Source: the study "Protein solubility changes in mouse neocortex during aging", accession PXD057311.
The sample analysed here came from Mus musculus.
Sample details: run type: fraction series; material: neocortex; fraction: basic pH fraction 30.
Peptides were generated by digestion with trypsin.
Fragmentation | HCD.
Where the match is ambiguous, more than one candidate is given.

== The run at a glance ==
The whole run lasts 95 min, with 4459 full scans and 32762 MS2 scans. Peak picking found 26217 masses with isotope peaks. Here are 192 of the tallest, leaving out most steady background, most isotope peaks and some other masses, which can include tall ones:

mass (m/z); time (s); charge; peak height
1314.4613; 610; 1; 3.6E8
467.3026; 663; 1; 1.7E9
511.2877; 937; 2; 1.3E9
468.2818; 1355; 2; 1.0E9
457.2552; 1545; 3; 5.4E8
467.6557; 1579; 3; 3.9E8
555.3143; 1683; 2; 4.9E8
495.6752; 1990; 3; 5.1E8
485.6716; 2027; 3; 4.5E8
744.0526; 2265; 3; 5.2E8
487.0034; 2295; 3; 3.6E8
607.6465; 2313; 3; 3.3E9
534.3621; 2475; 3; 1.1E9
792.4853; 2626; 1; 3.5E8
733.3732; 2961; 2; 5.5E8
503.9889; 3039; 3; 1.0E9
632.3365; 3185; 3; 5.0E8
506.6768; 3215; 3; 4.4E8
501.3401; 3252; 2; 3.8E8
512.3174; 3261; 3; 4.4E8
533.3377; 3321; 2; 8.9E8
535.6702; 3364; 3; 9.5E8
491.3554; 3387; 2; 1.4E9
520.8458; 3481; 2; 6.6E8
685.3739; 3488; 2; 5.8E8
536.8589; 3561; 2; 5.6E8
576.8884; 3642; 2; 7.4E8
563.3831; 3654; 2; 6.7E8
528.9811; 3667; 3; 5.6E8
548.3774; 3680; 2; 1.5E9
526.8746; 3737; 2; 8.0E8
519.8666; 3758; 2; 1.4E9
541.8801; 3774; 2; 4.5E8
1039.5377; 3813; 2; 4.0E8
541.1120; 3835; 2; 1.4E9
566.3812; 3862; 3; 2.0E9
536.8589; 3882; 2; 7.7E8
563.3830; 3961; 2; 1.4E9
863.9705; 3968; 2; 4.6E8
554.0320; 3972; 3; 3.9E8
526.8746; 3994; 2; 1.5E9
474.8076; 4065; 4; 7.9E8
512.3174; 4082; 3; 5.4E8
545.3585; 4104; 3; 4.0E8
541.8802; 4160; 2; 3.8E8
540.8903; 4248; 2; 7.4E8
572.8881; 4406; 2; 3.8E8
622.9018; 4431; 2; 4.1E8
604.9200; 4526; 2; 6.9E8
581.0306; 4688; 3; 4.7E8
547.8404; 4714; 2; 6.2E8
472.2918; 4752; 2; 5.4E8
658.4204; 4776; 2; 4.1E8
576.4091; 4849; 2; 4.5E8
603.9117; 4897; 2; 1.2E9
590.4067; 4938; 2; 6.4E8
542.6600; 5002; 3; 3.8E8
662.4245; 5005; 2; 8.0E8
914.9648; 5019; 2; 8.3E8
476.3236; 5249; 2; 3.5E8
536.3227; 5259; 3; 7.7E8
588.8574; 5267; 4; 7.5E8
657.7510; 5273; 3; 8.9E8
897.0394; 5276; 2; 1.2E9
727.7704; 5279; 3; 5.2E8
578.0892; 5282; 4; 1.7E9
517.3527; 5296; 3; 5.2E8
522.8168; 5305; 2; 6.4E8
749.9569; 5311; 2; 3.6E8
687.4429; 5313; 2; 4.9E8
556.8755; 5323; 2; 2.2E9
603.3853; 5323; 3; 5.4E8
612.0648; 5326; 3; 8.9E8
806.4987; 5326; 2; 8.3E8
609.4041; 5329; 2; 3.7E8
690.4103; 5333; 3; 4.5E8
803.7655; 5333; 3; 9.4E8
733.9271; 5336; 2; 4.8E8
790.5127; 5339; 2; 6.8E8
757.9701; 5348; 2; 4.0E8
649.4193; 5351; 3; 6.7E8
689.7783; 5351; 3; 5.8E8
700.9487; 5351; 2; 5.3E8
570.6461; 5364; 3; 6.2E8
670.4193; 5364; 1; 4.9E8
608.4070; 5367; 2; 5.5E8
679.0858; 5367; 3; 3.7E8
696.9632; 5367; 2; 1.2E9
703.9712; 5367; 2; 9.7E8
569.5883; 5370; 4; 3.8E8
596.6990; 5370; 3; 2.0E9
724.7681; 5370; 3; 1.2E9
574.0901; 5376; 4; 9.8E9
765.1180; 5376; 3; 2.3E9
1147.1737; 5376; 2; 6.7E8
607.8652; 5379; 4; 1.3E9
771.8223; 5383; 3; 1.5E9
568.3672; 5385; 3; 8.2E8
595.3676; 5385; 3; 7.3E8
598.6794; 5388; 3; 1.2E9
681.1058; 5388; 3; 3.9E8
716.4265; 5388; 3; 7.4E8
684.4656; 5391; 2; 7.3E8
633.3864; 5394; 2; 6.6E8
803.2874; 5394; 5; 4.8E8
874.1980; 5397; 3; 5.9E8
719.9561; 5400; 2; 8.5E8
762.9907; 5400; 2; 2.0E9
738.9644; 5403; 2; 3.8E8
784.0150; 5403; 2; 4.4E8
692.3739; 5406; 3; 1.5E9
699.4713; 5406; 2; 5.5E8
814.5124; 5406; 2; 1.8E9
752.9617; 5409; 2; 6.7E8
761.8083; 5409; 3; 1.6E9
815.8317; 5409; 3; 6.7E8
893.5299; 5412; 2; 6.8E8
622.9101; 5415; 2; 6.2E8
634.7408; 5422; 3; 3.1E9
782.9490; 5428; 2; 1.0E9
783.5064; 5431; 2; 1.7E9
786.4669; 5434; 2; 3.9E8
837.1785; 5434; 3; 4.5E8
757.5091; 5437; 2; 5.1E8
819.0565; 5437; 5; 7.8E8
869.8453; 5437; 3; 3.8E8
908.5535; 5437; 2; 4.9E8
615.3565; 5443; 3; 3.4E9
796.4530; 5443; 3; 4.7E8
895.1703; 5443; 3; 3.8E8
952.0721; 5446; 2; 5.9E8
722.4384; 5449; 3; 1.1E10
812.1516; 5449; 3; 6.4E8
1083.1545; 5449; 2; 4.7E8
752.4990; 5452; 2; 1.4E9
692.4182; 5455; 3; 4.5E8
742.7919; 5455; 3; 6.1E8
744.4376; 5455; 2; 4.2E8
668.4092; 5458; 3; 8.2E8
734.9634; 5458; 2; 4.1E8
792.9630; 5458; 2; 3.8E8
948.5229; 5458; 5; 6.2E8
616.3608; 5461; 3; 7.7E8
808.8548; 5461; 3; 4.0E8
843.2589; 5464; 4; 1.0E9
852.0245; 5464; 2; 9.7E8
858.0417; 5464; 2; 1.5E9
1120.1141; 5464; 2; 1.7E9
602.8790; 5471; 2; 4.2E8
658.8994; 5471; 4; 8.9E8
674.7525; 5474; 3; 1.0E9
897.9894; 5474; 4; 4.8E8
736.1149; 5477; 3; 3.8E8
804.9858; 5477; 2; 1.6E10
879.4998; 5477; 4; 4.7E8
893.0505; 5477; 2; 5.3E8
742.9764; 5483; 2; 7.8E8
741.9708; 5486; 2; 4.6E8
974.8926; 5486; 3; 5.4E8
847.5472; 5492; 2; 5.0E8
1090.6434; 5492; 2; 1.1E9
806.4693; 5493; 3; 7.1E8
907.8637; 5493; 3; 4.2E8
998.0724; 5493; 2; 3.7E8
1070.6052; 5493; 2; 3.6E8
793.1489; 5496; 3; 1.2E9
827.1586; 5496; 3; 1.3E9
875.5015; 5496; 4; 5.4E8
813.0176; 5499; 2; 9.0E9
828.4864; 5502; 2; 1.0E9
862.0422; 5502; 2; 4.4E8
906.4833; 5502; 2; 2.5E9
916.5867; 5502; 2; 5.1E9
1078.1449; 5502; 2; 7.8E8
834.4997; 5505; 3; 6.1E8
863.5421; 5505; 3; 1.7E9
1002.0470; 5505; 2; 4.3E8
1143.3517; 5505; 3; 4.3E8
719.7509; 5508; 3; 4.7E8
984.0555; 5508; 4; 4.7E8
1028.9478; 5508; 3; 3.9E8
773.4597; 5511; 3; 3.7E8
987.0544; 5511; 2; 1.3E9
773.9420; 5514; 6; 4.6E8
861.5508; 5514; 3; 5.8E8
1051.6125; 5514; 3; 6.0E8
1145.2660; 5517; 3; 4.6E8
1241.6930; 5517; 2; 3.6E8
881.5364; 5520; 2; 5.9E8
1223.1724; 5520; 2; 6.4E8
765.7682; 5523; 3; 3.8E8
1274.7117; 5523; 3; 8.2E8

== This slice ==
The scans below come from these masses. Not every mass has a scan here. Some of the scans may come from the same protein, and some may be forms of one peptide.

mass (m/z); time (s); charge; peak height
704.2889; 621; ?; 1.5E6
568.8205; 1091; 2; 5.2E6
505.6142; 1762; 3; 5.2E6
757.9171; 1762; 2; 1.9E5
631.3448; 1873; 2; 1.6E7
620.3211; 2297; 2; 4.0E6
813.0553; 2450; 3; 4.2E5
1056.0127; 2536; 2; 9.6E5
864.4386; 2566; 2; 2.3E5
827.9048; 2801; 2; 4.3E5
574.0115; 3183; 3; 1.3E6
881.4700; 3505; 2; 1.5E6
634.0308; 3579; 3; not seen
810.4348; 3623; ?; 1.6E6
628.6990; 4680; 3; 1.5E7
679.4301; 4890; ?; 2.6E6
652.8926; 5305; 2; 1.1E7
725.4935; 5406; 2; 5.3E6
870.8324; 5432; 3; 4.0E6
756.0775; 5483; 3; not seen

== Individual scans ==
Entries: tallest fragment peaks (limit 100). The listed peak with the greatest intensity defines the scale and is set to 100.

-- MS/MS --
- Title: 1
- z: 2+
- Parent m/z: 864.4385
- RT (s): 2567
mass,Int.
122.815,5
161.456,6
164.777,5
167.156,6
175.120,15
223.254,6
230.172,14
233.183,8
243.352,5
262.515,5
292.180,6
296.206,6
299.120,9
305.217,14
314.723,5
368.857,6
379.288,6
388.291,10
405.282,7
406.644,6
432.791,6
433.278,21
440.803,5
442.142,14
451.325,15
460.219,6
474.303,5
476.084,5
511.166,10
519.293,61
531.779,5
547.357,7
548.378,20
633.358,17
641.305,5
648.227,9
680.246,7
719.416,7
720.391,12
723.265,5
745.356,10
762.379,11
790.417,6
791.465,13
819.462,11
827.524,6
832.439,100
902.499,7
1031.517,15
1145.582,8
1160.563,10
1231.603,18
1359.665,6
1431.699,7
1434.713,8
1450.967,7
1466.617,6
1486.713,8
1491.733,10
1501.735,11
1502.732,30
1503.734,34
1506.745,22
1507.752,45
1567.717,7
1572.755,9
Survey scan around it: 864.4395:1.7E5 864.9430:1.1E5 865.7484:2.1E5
Peptide: [TMTpro]-QAESVM[Oxidation]QDLGSSR (confidence 0.99)
Marked peaks:
175.12	y1
305.22	intact tag
405.28	a1
433.28	b1
519.29	y5
633.36	b3
720.39	b4
745.36	y7-NH3
762.38	y7
791.47	a5
819.46	b5
832.44	precursor-CH4SO++
902.50	b6-CH4SO
1031.52	y10-CH4SO
1145.58	b8-CH4SO
1160.56	y11-CH4SO
1231.60	y12-CH4SO

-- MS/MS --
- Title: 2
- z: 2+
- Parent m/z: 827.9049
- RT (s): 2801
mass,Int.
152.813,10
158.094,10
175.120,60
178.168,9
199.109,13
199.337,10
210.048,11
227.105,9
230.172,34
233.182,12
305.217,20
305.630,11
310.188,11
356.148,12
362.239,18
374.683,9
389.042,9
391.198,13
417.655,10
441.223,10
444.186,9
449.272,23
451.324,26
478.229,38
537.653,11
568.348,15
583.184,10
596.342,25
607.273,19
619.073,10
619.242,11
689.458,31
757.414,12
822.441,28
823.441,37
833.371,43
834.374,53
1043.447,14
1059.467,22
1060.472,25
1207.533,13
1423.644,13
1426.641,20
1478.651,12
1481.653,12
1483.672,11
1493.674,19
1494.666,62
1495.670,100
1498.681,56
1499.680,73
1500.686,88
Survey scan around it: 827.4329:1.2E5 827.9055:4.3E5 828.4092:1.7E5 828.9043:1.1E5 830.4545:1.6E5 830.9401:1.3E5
Peptide: [TMTpro]-GSFPEPEESSER (confidence 0.99)
Marked peaks:
158.09	y1-NH3
175.12	y1
305.22	intact tag
356.15	int EPE
362.24	b1
391.20	y3
449.27	b2
478.23	y4
568.35	a3
596.34	b3
607.27	y5
822.44	b5
833.37	y7
1059.47	y9
1060.47	y9 13C

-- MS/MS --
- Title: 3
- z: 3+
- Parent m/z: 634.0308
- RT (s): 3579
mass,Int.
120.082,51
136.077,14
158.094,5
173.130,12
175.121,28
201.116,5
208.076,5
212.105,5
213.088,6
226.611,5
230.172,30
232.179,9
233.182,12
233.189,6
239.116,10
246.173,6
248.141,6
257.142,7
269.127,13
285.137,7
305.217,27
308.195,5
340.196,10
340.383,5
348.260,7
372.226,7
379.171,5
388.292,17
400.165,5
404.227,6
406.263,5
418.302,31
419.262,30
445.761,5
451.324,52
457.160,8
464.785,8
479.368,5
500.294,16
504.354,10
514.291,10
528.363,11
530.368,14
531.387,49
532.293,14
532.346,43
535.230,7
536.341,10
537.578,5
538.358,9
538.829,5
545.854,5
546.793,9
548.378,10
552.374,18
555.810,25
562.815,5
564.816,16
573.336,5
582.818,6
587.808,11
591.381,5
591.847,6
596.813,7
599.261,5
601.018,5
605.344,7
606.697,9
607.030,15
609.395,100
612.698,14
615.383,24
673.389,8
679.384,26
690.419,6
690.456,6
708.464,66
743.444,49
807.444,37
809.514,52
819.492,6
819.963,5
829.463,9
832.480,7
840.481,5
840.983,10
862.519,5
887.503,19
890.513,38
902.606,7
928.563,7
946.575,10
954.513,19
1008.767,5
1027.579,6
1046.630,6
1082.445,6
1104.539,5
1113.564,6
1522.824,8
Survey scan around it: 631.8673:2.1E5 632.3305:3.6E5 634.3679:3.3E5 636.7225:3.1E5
Peptide: [TMTpro]-NLM[Oxidation]QFHTVGTK[TMTpro] (confidence 0.99)
Marked peaks:
120.08	F immonium
305.22	intact tag
419.26	b1
451.32	y1
464.79	y6-H2O++
504.35	a2
532.35	b2
552.37	y2
587.81	b7-H2O++
591.38	y3-H2O
596.81	b7++
609.40	y3
612.70	precursor-CH4SO+++
615.38	b3-CH4SO
679.38	b3
690.46	y4-H2O
708.46	y4
743.44	b4-CH4SO
807.44	b4
809.51	y5
890.51	b5-CH4SO
928.56	y6-H2O
946.58	y6
954.51	b5
1027.58	b6-CH4SO

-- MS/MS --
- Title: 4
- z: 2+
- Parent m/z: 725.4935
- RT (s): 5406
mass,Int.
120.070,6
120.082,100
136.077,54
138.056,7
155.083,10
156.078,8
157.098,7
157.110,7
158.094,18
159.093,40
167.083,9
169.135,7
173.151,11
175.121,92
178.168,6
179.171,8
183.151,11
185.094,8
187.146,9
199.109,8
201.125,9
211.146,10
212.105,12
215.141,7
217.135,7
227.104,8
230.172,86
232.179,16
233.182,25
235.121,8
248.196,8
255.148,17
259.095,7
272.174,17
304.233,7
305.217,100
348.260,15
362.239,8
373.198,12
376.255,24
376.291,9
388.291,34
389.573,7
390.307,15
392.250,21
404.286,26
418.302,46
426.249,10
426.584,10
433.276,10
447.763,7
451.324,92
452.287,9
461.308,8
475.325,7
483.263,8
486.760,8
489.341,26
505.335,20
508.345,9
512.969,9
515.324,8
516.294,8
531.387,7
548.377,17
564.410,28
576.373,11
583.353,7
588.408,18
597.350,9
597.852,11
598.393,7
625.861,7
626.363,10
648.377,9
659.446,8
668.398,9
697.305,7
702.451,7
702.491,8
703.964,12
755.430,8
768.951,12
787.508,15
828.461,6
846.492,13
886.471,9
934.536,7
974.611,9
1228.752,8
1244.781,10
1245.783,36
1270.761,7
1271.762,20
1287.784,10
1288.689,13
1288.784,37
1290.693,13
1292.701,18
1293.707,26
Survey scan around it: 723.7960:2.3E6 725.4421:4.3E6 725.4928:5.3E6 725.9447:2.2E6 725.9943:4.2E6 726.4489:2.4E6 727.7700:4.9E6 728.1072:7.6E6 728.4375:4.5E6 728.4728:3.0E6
Peptide: [TMTpro]-ALVAQVIK[TMTpro] (confidence 0.80)
Marked peaks:
305.22	intact tag
348.26	a1
376.26	b1
451.32	y1
489.34	b2
564.41	y2
588.41	b3
659.45	b4
787.51	b5

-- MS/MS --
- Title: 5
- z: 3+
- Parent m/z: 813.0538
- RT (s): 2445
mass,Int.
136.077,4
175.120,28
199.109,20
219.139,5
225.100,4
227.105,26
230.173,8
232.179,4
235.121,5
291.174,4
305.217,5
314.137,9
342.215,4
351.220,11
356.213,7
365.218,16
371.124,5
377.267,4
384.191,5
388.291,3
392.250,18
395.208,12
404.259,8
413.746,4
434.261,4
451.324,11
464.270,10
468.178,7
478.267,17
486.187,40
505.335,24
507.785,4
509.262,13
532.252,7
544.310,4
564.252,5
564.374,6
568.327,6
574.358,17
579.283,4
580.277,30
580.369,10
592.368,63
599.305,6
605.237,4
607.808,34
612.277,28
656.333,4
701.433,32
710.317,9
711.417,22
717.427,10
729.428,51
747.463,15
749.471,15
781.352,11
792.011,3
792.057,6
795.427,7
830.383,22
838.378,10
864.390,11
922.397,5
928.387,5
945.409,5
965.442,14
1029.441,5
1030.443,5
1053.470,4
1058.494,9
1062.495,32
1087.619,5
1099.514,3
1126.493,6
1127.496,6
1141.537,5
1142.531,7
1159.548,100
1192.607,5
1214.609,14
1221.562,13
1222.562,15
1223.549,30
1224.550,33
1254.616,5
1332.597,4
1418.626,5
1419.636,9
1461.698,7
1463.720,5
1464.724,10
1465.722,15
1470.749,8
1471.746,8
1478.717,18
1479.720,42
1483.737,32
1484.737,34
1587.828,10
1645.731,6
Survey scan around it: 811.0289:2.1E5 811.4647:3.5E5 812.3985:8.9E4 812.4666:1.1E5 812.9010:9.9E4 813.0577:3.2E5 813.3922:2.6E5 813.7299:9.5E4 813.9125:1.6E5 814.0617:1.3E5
Peptide: [TMTpro]-SISHPESGDPPTM[Oxidation]AEGEGYR (confidence 0.99)
Marked peaks:
136.08	Y immonium
175.12	y1
305.22	intact tag
314.14	int PES
356.21	b4-H2O++
365.22	b4++
392.25	b1
395.21	y3
413.75	b5++
478.27	b6++
486.19	int PESGD
505.34	b2
564.25	y5-NH3
564.37	a3
574.36	b3-H2O
580.28	y11-CH4SO++
592.37	b3
607.81	b9++
612.28	y11++
656.33	b10++
701.43	a4
710.32	y6
711.42	b4-H2O
729.43	b4
781.35	y7
864.39	y8-CH4SO
928.39	y8
965.44	y9-CH4SO
1029.44	y9
1030.44	y9 13C
1062.50	y10-CH4SO
1126.49	y10
1127.50	y10 13C
1159.55	y11-CH4SO
1214.61	b9
1223.55	y11
1224.55	y11 13C
1418.63	y14-CH4SO

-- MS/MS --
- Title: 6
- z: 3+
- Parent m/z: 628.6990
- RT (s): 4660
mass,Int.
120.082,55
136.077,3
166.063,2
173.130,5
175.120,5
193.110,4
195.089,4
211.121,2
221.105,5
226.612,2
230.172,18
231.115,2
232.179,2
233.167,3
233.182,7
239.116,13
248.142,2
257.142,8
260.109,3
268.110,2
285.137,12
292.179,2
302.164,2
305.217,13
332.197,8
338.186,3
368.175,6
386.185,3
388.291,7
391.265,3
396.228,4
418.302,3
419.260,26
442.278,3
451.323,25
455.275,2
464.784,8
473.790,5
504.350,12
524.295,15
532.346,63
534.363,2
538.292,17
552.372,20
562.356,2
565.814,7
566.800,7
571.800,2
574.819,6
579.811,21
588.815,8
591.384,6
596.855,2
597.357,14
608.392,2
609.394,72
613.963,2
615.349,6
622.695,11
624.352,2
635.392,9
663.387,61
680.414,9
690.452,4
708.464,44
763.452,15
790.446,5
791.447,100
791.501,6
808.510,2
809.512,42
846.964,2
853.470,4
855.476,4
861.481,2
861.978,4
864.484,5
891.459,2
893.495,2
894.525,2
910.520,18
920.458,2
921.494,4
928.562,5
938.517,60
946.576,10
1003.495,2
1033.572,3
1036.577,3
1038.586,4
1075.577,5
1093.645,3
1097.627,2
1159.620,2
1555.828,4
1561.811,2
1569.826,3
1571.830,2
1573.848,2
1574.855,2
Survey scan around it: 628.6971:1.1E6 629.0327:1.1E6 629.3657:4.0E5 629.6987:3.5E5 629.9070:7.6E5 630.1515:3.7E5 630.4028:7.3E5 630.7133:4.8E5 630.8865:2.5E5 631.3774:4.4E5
Relative to scan 3, this peptide measures about 16.00 Da lighter. Shared peaks include that scan's b1, b2, y1, y2, y3, y4, y5 and y6. Moved by the same mass, divided by the ion's charge: scan 3's b3 to 663.39, b4 to 791.45, b5 to 938.52, b7++ to 588.82.
Peptide: [TMTpro]-NLMQFHTVGTK[TMTpro] (confidence 0.99)
Marked peaks:
120.08	F immonium
211.12	int HT-CO
221.11	int HT-H2O
239.12	int HT
257.14	int FH-CO
260.11	int MQ
285.14	int FH
305.22	intact tag
338.19	int HTV
368.18	int FHT-H2O
386.19	int FHT
391.27	a1
419.26	b1
451.32	y1
464.78	y6-H2O++
473.79	y6++
504.35	a2
532.35	b2
534.36	y2-H2O
538.29	b6++
552.37	y2
579.81	b7-H2O++
588.82	b7++
591.38	y3-H2O
609.39	y3
622.70	precursor-H2O+++
635.39	a3
663.39	b3
690.45	y4-H2O
708.46	y4
763.45	a4
791.45	b4
791.50	y5-H2O
809.51	y5
910.52	a5
921.49	b5-NH3
928.56	y6-H2O
938.52	b5
946.58	y6
1075.58	b6
1093.65	y7

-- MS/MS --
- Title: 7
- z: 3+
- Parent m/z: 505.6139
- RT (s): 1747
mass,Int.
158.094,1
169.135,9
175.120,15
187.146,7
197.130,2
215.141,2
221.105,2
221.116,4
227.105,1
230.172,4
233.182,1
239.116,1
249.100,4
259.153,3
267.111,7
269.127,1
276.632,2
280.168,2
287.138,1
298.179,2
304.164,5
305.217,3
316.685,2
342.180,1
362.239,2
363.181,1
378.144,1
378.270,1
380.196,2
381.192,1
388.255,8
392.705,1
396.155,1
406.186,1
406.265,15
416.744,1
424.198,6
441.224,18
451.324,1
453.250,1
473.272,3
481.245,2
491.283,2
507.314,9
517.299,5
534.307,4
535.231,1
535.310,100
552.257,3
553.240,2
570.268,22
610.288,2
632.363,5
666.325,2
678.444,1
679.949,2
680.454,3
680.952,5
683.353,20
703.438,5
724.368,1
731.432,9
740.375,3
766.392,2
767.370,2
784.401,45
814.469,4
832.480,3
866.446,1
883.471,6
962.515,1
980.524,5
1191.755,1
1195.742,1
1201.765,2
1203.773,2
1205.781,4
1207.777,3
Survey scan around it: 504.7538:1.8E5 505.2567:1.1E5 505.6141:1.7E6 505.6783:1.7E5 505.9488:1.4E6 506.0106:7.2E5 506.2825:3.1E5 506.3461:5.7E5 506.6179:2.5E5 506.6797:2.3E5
Peptide: [TMTpro]-TEPVTLEHER (confidence 0.99)
Marked peaks:
158.09	y1-NH3
169.14	int PV-CO
175.12	y1
187.15	int TL-CO
197.13	int PV
215.14	int TL
221.12	y3++
227.11	int EP
239.12	int EH-CO
249.10	int EH-H2O
267.11	int EH
276.63	y4-H2O++
280.17	int PVT-H2O
287.14	y2-NH3
298.18	int PVT
304.16	y2
305.22	intact tag
342.18	y5++
378.14	int EHE-H2O
378.27	a1
380.20	int LEH
392.71	y6++
396.16	int EHE
406.27	b1
424.20	y3-NH3
441.22	y3
481.25	int TLEH
507.31	a2
517.30	b2-H2O
535.31	b2
552.26	y4-H2O
553.24	y4-NH3
570.27	y4
632.36	b3
666.33	y5-NH3
683.35	y5
703.44	a4
731.43	b4
766.39	y6-H2O
767.37	y6-NH3
784.40	y6
814.47	b5-H2O
832.48	b5
866.45	y7-NH3
883.47	y7
962.52	y8-H2O
980.52	y8

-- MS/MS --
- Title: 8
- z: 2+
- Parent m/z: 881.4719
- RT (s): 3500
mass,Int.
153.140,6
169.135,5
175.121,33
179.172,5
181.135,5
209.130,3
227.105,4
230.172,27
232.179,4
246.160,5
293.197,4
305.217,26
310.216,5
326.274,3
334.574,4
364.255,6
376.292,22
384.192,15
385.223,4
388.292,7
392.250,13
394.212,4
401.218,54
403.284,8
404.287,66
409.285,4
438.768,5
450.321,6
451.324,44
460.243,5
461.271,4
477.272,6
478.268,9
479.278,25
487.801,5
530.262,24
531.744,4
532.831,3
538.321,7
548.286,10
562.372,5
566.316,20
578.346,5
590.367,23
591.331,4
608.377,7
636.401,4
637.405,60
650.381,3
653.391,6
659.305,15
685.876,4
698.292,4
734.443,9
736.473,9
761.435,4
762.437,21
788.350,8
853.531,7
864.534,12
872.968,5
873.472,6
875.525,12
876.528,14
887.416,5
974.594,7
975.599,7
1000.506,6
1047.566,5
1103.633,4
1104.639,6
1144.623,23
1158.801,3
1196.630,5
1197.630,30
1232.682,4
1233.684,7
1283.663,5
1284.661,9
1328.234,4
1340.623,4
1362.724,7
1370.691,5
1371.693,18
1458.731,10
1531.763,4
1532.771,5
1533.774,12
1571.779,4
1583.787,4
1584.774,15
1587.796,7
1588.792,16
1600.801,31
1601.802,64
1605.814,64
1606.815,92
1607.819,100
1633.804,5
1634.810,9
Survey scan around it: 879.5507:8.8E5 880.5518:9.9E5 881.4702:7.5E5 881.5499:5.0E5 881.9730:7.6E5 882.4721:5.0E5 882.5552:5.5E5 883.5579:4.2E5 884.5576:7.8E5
Peptide: [TMTpro]-SSSPVLVEEEPER (confidence 0.99)
Marked peaks:
175.12	y1
305.22	intact tag
310.22	int PVL
364.26	a1
384.19	y3-NH3
392.25	b1
401.22	y3
409.29	int PVLV
461.27	b2-H2O
479.28	b2
530.26	y4
538.32	a3
566.32	b3
659.31	y5
734.44	a5
762.44	b5
788.35	y6
875.53	b6
887.42	y7
974.59	b7
975.60	b7 13C
1000.51	y8
1103.63	b8
1104.64	b8 13C
1196.63	y10
1232.68	b9
1283.66	y11
1370.69	y12

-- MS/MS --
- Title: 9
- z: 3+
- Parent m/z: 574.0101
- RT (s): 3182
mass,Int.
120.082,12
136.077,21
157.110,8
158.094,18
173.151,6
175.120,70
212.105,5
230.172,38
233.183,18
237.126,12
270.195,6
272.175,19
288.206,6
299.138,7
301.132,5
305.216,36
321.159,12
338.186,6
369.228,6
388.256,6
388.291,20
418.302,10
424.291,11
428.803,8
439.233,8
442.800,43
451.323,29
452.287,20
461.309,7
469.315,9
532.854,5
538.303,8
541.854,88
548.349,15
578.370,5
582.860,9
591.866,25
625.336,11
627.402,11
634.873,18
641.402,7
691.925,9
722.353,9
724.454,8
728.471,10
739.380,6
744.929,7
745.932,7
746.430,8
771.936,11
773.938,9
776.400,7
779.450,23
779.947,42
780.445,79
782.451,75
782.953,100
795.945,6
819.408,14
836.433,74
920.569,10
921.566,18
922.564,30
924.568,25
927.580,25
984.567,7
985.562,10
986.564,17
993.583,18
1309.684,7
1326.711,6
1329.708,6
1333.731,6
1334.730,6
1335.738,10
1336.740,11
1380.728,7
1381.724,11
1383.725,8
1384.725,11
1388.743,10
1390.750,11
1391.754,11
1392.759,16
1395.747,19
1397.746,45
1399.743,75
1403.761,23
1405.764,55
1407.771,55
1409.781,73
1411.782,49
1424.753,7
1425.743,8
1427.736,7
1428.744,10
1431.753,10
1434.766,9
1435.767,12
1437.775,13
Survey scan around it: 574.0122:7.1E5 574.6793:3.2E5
Peptide: [TMTpro]-FK[TMTpro]PNSVTYR (confidence 0.99)
Marked peaks:
120.08	F immonium
136.08	Y immonium
157.11	y1-H2O
158.09	y1-NH3
175.12	y1
299.14	int PNS
305.22	intact tag
321.16	y2-NH3
338.19	y2
424.29	a1
439.23	y3
442.80	b2++
452.29	b1
538.30	y4
548.35	b4++
582.86	b5-H2O++
591.87	b5++
625.34	y5
634.87	y8++
641.40	b6++
691.93	b7++
722.35	y6-NH3
739.38	y6
819.41	y7-NH3
836.43	y7

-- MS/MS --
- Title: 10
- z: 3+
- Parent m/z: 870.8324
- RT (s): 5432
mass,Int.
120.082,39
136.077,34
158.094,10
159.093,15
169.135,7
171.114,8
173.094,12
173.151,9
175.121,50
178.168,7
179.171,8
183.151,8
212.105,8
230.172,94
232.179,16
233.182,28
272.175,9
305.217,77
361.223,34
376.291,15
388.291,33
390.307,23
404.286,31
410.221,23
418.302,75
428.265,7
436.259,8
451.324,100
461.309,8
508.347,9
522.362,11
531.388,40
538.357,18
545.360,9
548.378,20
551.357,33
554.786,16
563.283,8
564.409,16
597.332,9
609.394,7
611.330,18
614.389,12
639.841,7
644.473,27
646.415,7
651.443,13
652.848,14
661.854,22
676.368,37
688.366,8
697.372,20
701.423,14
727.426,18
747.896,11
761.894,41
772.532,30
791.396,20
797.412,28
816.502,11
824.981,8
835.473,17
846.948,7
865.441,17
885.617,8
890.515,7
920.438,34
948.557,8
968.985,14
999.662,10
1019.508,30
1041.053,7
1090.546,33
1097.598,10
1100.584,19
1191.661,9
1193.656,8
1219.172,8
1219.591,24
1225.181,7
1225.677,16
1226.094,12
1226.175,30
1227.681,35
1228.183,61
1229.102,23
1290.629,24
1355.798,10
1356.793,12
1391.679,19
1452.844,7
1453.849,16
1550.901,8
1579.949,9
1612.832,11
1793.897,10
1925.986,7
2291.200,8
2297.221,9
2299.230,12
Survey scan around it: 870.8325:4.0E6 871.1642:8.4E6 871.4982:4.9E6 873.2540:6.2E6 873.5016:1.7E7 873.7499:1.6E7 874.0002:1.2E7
Peptide: [TMTpro]-LLLQINPEREPGNMSYK[TMTpro] (confidence 0.98)
Marked peaks:
136.08	Y immonium
305.22	intact tag
390.31	a1
418.30	b1
451.32	y1
531.39	b2
614.39	y2
644.47	b3
701.42	y3
772.53	b4
797.41	y11-H2O++
885.62	b5
999.66	b6
1100.58	y7

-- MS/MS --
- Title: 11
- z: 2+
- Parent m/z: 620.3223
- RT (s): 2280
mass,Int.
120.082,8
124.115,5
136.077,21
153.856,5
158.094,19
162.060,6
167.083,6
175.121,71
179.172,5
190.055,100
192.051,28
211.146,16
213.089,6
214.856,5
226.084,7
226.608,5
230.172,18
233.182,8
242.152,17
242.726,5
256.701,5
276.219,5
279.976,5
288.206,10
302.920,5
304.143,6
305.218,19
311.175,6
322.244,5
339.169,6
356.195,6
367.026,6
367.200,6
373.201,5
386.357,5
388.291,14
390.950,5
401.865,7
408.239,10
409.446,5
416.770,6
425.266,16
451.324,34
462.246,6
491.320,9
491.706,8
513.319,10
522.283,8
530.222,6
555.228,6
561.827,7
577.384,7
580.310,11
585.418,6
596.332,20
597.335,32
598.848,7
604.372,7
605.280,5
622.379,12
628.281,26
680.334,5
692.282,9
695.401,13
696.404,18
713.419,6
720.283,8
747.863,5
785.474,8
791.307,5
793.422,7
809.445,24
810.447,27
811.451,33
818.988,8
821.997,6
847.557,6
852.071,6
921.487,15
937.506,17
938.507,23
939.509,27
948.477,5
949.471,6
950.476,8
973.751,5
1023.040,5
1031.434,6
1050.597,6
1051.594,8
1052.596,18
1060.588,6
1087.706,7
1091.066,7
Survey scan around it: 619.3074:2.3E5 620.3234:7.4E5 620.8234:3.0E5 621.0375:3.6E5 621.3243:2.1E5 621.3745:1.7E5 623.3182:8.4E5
Peptide: [Acetyl]-M[Oxidation]IQNVGNHLR (confidence 0.99)
Marked peaks:
158.09	y1-NH3
162.06	a1
175.12	y1
190.06	b1
288.21	y2
356.20	int IQN
367.20	b3-CH4SO
408.24	y3-NH3
425.27	y3
522.28	y4-NH3
580.31	b5-CH4SO
596.33	y5
695.40	y6
809.45	y7
937.51	y8
1050.60	y9
1051.59	y9 13C

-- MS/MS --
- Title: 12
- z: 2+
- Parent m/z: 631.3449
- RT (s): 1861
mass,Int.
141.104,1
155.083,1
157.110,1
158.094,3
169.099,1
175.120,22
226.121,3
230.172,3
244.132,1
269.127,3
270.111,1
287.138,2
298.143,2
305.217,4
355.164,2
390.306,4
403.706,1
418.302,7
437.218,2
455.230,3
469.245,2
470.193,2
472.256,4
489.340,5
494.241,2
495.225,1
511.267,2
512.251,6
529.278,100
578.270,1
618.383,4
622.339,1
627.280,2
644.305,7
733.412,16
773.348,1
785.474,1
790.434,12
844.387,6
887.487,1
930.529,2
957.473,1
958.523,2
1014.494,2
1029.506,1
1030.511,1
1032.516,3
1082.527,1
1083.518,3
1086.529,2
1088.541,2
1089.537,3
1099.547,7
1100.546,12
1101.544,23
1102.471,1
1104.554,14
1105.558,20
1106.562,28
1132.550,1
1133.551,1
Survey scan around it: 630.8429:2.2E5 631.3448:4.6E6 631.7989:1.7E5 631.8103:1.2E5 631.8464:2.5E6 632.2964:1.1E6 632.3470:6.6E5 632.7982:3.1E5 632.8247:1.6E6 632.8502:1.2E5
Peptide: [TMTpro]-LAEDGPAER (confidence 0.99)
Marked peaks:
141.10	int PA-CO
155.08	int GP
157.11	y1-H2O
158.09	y1-NH3
169.10	int PA
175.12	y1
226.12	int GPA
270.11	int DGP
287.14	y2-NH3
298.14	int PAE
305.22	intact tag
355.16	int GPAE
390.31	a1
418.30	b1
455.23	y4-NH3
472.26	y4
489.34	b2
511.27	y5-H2O
512.25	y5-NH3
529.28	y5
618.38	b3
622.34	precursor-H2O++
627.28	y6-NH3
644.31	y6
733.41	b4
773.35	y7
790.43	b5
844.39	y8
887.49	b6
930.53	a7
958.52	b7

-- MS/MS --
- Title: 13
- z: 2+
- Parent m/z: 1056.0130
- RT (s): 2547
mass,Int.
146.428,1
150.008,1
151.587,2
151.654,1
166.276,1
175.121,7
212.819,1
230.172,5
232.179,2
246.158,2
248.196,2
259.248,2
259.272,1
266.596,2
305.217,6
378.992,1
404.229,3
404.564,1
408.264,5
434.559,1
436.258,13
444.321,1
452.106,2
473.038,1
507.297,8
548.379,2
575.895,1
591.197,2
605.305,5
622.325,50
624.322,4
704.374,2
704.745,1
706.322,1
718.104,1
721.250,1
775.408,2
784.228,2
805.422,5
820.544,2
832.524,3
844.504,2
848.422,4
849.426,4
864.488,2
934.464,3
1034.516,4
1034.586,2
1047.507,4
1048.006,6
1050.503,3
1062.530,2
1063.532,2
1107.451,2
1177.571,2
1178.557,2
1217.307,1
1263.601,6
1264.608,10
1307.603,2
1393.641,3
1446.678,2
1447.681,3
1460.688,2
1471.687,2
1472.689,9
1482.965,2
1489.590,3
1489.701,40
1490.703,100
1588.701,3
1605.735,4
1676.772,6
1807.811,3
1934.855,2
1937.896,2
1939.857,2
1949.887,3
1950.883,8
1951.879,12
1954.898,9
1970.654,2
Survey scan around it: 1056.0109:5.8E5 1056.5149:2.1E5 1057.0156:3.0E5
Peptide: [TMTpro]-MADPESNQETVNSSAAR (confidence 0.99)
Marked peaks:
175.12	y1
246.16	y2
305.22	intact tag
404.23	y4
408.26	a1
436.26	b1
507.30	b2
605.31	y6
622.33	b3
704.37	y7
805.42	y8
848.42	b5
934.46	y9
1047.51	precursor-NH3++
1048.01	precursor-NH3++ 13C
1062.53	y10
1063.53	y10 13C
1263.60	y12
1471.69	y14-H2O
1489.70	y14

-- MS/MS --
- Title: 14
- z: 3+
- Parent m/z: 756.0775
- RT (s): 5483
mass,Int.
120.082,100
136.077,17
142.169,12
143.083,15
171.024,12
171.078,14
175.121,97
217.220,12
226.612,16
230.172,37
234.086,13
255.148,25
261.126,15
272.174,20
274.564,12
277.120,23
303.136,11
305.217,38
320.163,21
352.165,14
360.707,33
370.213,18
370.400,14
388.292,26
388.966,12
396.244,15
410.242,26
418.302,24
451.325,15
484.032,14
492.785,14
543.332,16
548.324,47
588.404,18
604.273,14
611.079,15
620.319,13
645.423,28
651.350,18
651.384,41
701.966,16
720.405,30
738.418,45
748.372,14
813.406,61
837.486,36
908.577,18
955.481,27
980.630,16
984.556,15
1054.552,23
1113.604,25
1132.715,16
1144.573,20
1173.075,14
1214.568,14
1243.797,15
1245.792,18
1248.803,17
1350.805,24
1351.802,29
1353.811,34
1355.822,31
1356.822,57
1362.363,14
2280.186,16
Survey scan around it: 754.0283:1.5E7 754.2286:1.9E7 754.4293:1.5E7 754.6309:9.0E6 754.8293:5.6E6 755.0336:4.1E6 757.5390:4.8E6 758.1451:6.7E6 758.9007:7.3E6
Peptide: [TMTpro]-AFQSVFEVVAAPGSPYHR (confidence 0.99)
Marked peaks:
120.08	F immonium
136.08	Y immonium
175.12	y1
305.22	intact tag
651.38	b3
720.41	b4-H2O
738.42	b4
813.41	y7
837.49	b5
955.48	y9
984.56	b6
1054.55	y10
1113.60	b7

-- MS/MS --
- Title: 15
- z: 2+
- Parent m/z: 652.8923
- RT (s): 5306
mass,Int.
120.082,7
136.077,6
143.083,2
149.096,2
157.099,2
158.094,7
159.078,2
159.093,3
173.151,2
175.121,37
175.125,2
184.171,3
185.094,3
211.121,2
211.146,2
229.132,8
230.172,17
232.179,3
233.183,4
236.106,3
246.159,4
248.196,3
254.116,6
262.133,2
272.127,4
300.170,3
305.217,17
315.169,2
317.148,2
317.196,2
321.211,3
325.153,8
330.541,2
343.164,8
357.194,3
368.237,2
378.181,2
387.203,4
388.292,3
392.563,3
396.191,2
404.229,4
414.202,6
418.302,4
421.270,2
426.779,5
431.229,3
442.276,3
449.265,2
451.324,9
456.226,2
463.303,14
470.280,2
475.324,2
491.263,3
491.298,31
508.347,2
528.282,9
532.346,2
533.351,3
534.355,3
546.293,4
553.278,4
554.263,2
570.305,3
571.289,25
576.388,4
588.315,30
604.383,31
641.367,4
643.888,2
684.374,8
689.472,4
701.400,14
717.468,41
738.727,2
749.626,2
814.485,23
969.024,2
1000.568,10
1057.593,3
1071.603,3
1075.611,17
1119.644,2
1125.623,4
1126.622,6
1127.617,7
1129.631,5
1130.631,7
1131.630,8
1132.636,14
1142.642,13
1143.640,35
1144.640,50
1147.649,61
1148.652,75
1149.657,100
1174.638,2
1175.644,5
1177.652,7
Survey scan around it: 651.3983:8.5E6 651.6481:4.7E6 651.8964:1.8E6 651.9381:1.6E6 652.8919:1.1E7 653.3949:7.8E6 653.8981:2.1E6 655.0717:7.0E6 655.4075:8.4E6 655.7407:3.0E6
Peptide: [TMTpro]-WILPSSAAR (confidence 0.99)
Marked peaks:
158.09	y1-NH3
159.09	W immonium
175.12	y1
229.13	y2-NH3
246.16	y2
254.12	int PSS-H2O
272.13	int PSS
300.17	y3-NH3
305.22	intact tag
317.15	int SSAA
317.20	y3
343.16	int PSSA
387.20	y4-NH3
404.23	y4
414.20	int PSSAA
463.30	a1
491.26	y5
491.30	b1
570.31	y6-H2O
571.29	y6-NH3
576.39	a2
588.32	y6
604.38	b2
643.89	precursor-H2O++
684.37	y7-NH3
689.47	a3
701.40	y7
717.47	b3
814.49	y8

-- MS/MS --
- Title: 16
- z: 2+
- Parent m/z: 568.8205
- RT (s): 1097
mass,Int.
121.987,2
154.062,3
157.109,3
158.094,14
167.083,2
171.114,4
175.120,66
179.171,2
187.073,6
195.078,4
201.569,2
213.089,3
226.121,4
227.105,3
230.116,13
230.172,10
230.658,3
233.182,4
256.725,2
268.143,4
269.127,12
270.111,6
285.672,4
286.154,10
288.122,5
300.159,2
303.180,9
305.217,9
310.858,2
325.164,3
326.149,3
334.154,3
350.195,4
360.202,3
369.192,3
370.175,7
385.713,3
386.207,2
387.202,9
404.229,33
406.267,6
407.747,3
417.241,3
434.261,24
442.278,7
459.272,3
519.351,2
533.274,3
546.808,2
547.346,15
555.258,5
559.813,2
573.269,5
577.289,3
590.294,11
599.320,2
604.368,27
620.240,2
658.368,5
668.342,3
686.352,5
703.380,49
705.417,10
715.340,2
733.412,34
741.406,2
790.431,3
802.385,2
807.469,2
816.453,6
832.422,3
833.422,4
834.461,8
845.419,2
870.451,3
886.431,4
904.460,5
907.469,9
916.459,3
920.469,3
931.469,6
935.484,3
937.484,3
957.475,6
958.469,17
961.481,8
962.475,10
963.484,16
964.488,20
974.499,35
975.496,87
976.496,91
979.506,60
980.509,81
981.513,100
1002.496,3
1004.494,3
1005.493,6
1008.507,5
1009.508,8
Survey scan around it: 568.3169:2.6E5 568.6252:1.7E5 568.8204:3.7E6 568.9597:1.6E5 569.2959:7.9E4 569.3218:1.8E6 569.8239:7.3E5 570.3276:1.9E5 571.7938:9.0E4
Peptide: [TMTpro]-ELGETQR (confidence 0.99)
Marked peaks:
157.11	y1-H2O
158.09	y1-NH3
175.12	y1
270.11	int GET-H2O
286.15	y2-NH3
288.12	int GET
300.16	int LGE
303.18	y2
305.22	intact tag
387.20	y3-NH3
404.23	y3
406.27	a1
434.26	b1
519.35	a2
533.27	y4
547.35	b2
559.81	precursor-H2O++
573.27	y5-NH3
590.29	y5
604.37	b3
686.35	y6-NH3
703.38	y6
705.42	a4
733.41	b4
816.45	b5-H2O
834.46	b5

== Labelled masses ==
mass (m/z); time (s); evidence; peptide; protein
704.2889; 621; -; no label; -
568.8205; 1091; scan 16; [TMTpro]-ELGETQR; Dhx30
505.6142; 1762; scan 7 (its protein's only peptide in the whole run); [TMTpro]-TEPVTLEHER; Abhd12 (rests on one peptide)
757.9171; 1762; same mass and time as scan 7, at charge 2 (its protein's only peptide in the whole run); [TMTpro]-TEPVTLEHER; Abhd12 (rests on one peptide)
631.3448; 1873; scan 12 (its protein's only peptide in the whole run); [TMTpro]-LAEDGPAER; Magi1 (rests on one peptide)
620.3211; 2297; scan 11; [Acetyl]-M[Oxidation]IQNVGNHLR; Acot11
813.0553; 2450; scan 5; [TMTpro]-SISHPESGDPPTM[Oxidation]AEGEGYR; Acot11
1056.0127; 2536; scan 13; [TMTpro]-MADPESNQETVNSSAAR; Trip12
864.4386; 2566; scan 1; [TMTpro]-QAESVM[Oxidation]QDLGSSR; Trip12
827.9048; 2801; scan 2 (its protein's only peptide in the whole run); [TMTpro]-GSFPEPEESSER; Ltbp4 (rests on one peptide)
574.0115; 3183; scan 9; [TMTpro]-FK[TMTpro]PNSVTYR; Dhx30
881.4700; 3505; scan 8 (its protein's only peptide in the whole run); [TMTpro]-SSSPVLVEEEPER; Phactr4 (rests on one peptide)
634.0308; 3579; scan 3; [TMTpro]-NLM[Oxidation]QFHTVGTK[TMTpro]; Dhx30
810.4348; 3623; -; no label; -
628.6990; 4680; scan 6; [TMTpro]-NLMQFHTVGTK[TMTpro]; Dhx30
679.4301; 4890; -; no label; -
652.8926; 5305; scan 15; [TMTpro]-WILPSSAAR; Htt
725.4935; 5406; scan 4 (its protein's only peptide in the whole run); [TMTpro]-ALVAQVIK[TMTpro] (uncertain); Bltp2, if the peptide is right (rests on one peptide)
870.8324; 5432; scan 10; [TMTpro]-LLLQINPEREPGNMSYK[TMTpro]; Htt
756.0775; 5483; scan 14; [TMTpro]-AFQSVFEVVAAPGSPYHR; Htt

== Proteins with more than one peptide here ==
- Scans 1 and 13: 2 peptides of E3 ubiquitin-protein ligase TRIP12 (Trip12, G5E870). These scans cover residues 356-372 and 1634-1646 of its 2025 residues.
- Scans 3, 6, 9 and 16: 3 peptides of ATP-dependent RNA helicase DHX30 (Dhx30, Q99PU8). These scans cover residues 287-297, 360-366 and 1064-1072 of its 1217 residues.
- Scans 5 and 11: 2 peptides of Acyl-coenzyme A thioesterase 11 (Acot11, Q8VHQ9). These scans cover residues 1-10 and 25-44 of its 594 residues.
- Scans 10, 14 and 15: 3 peptides of Huntingtin (Htt, P42859). These scans cover residues 2574-2590, 2659-2667 and 3088-3105 of its 3119 residues.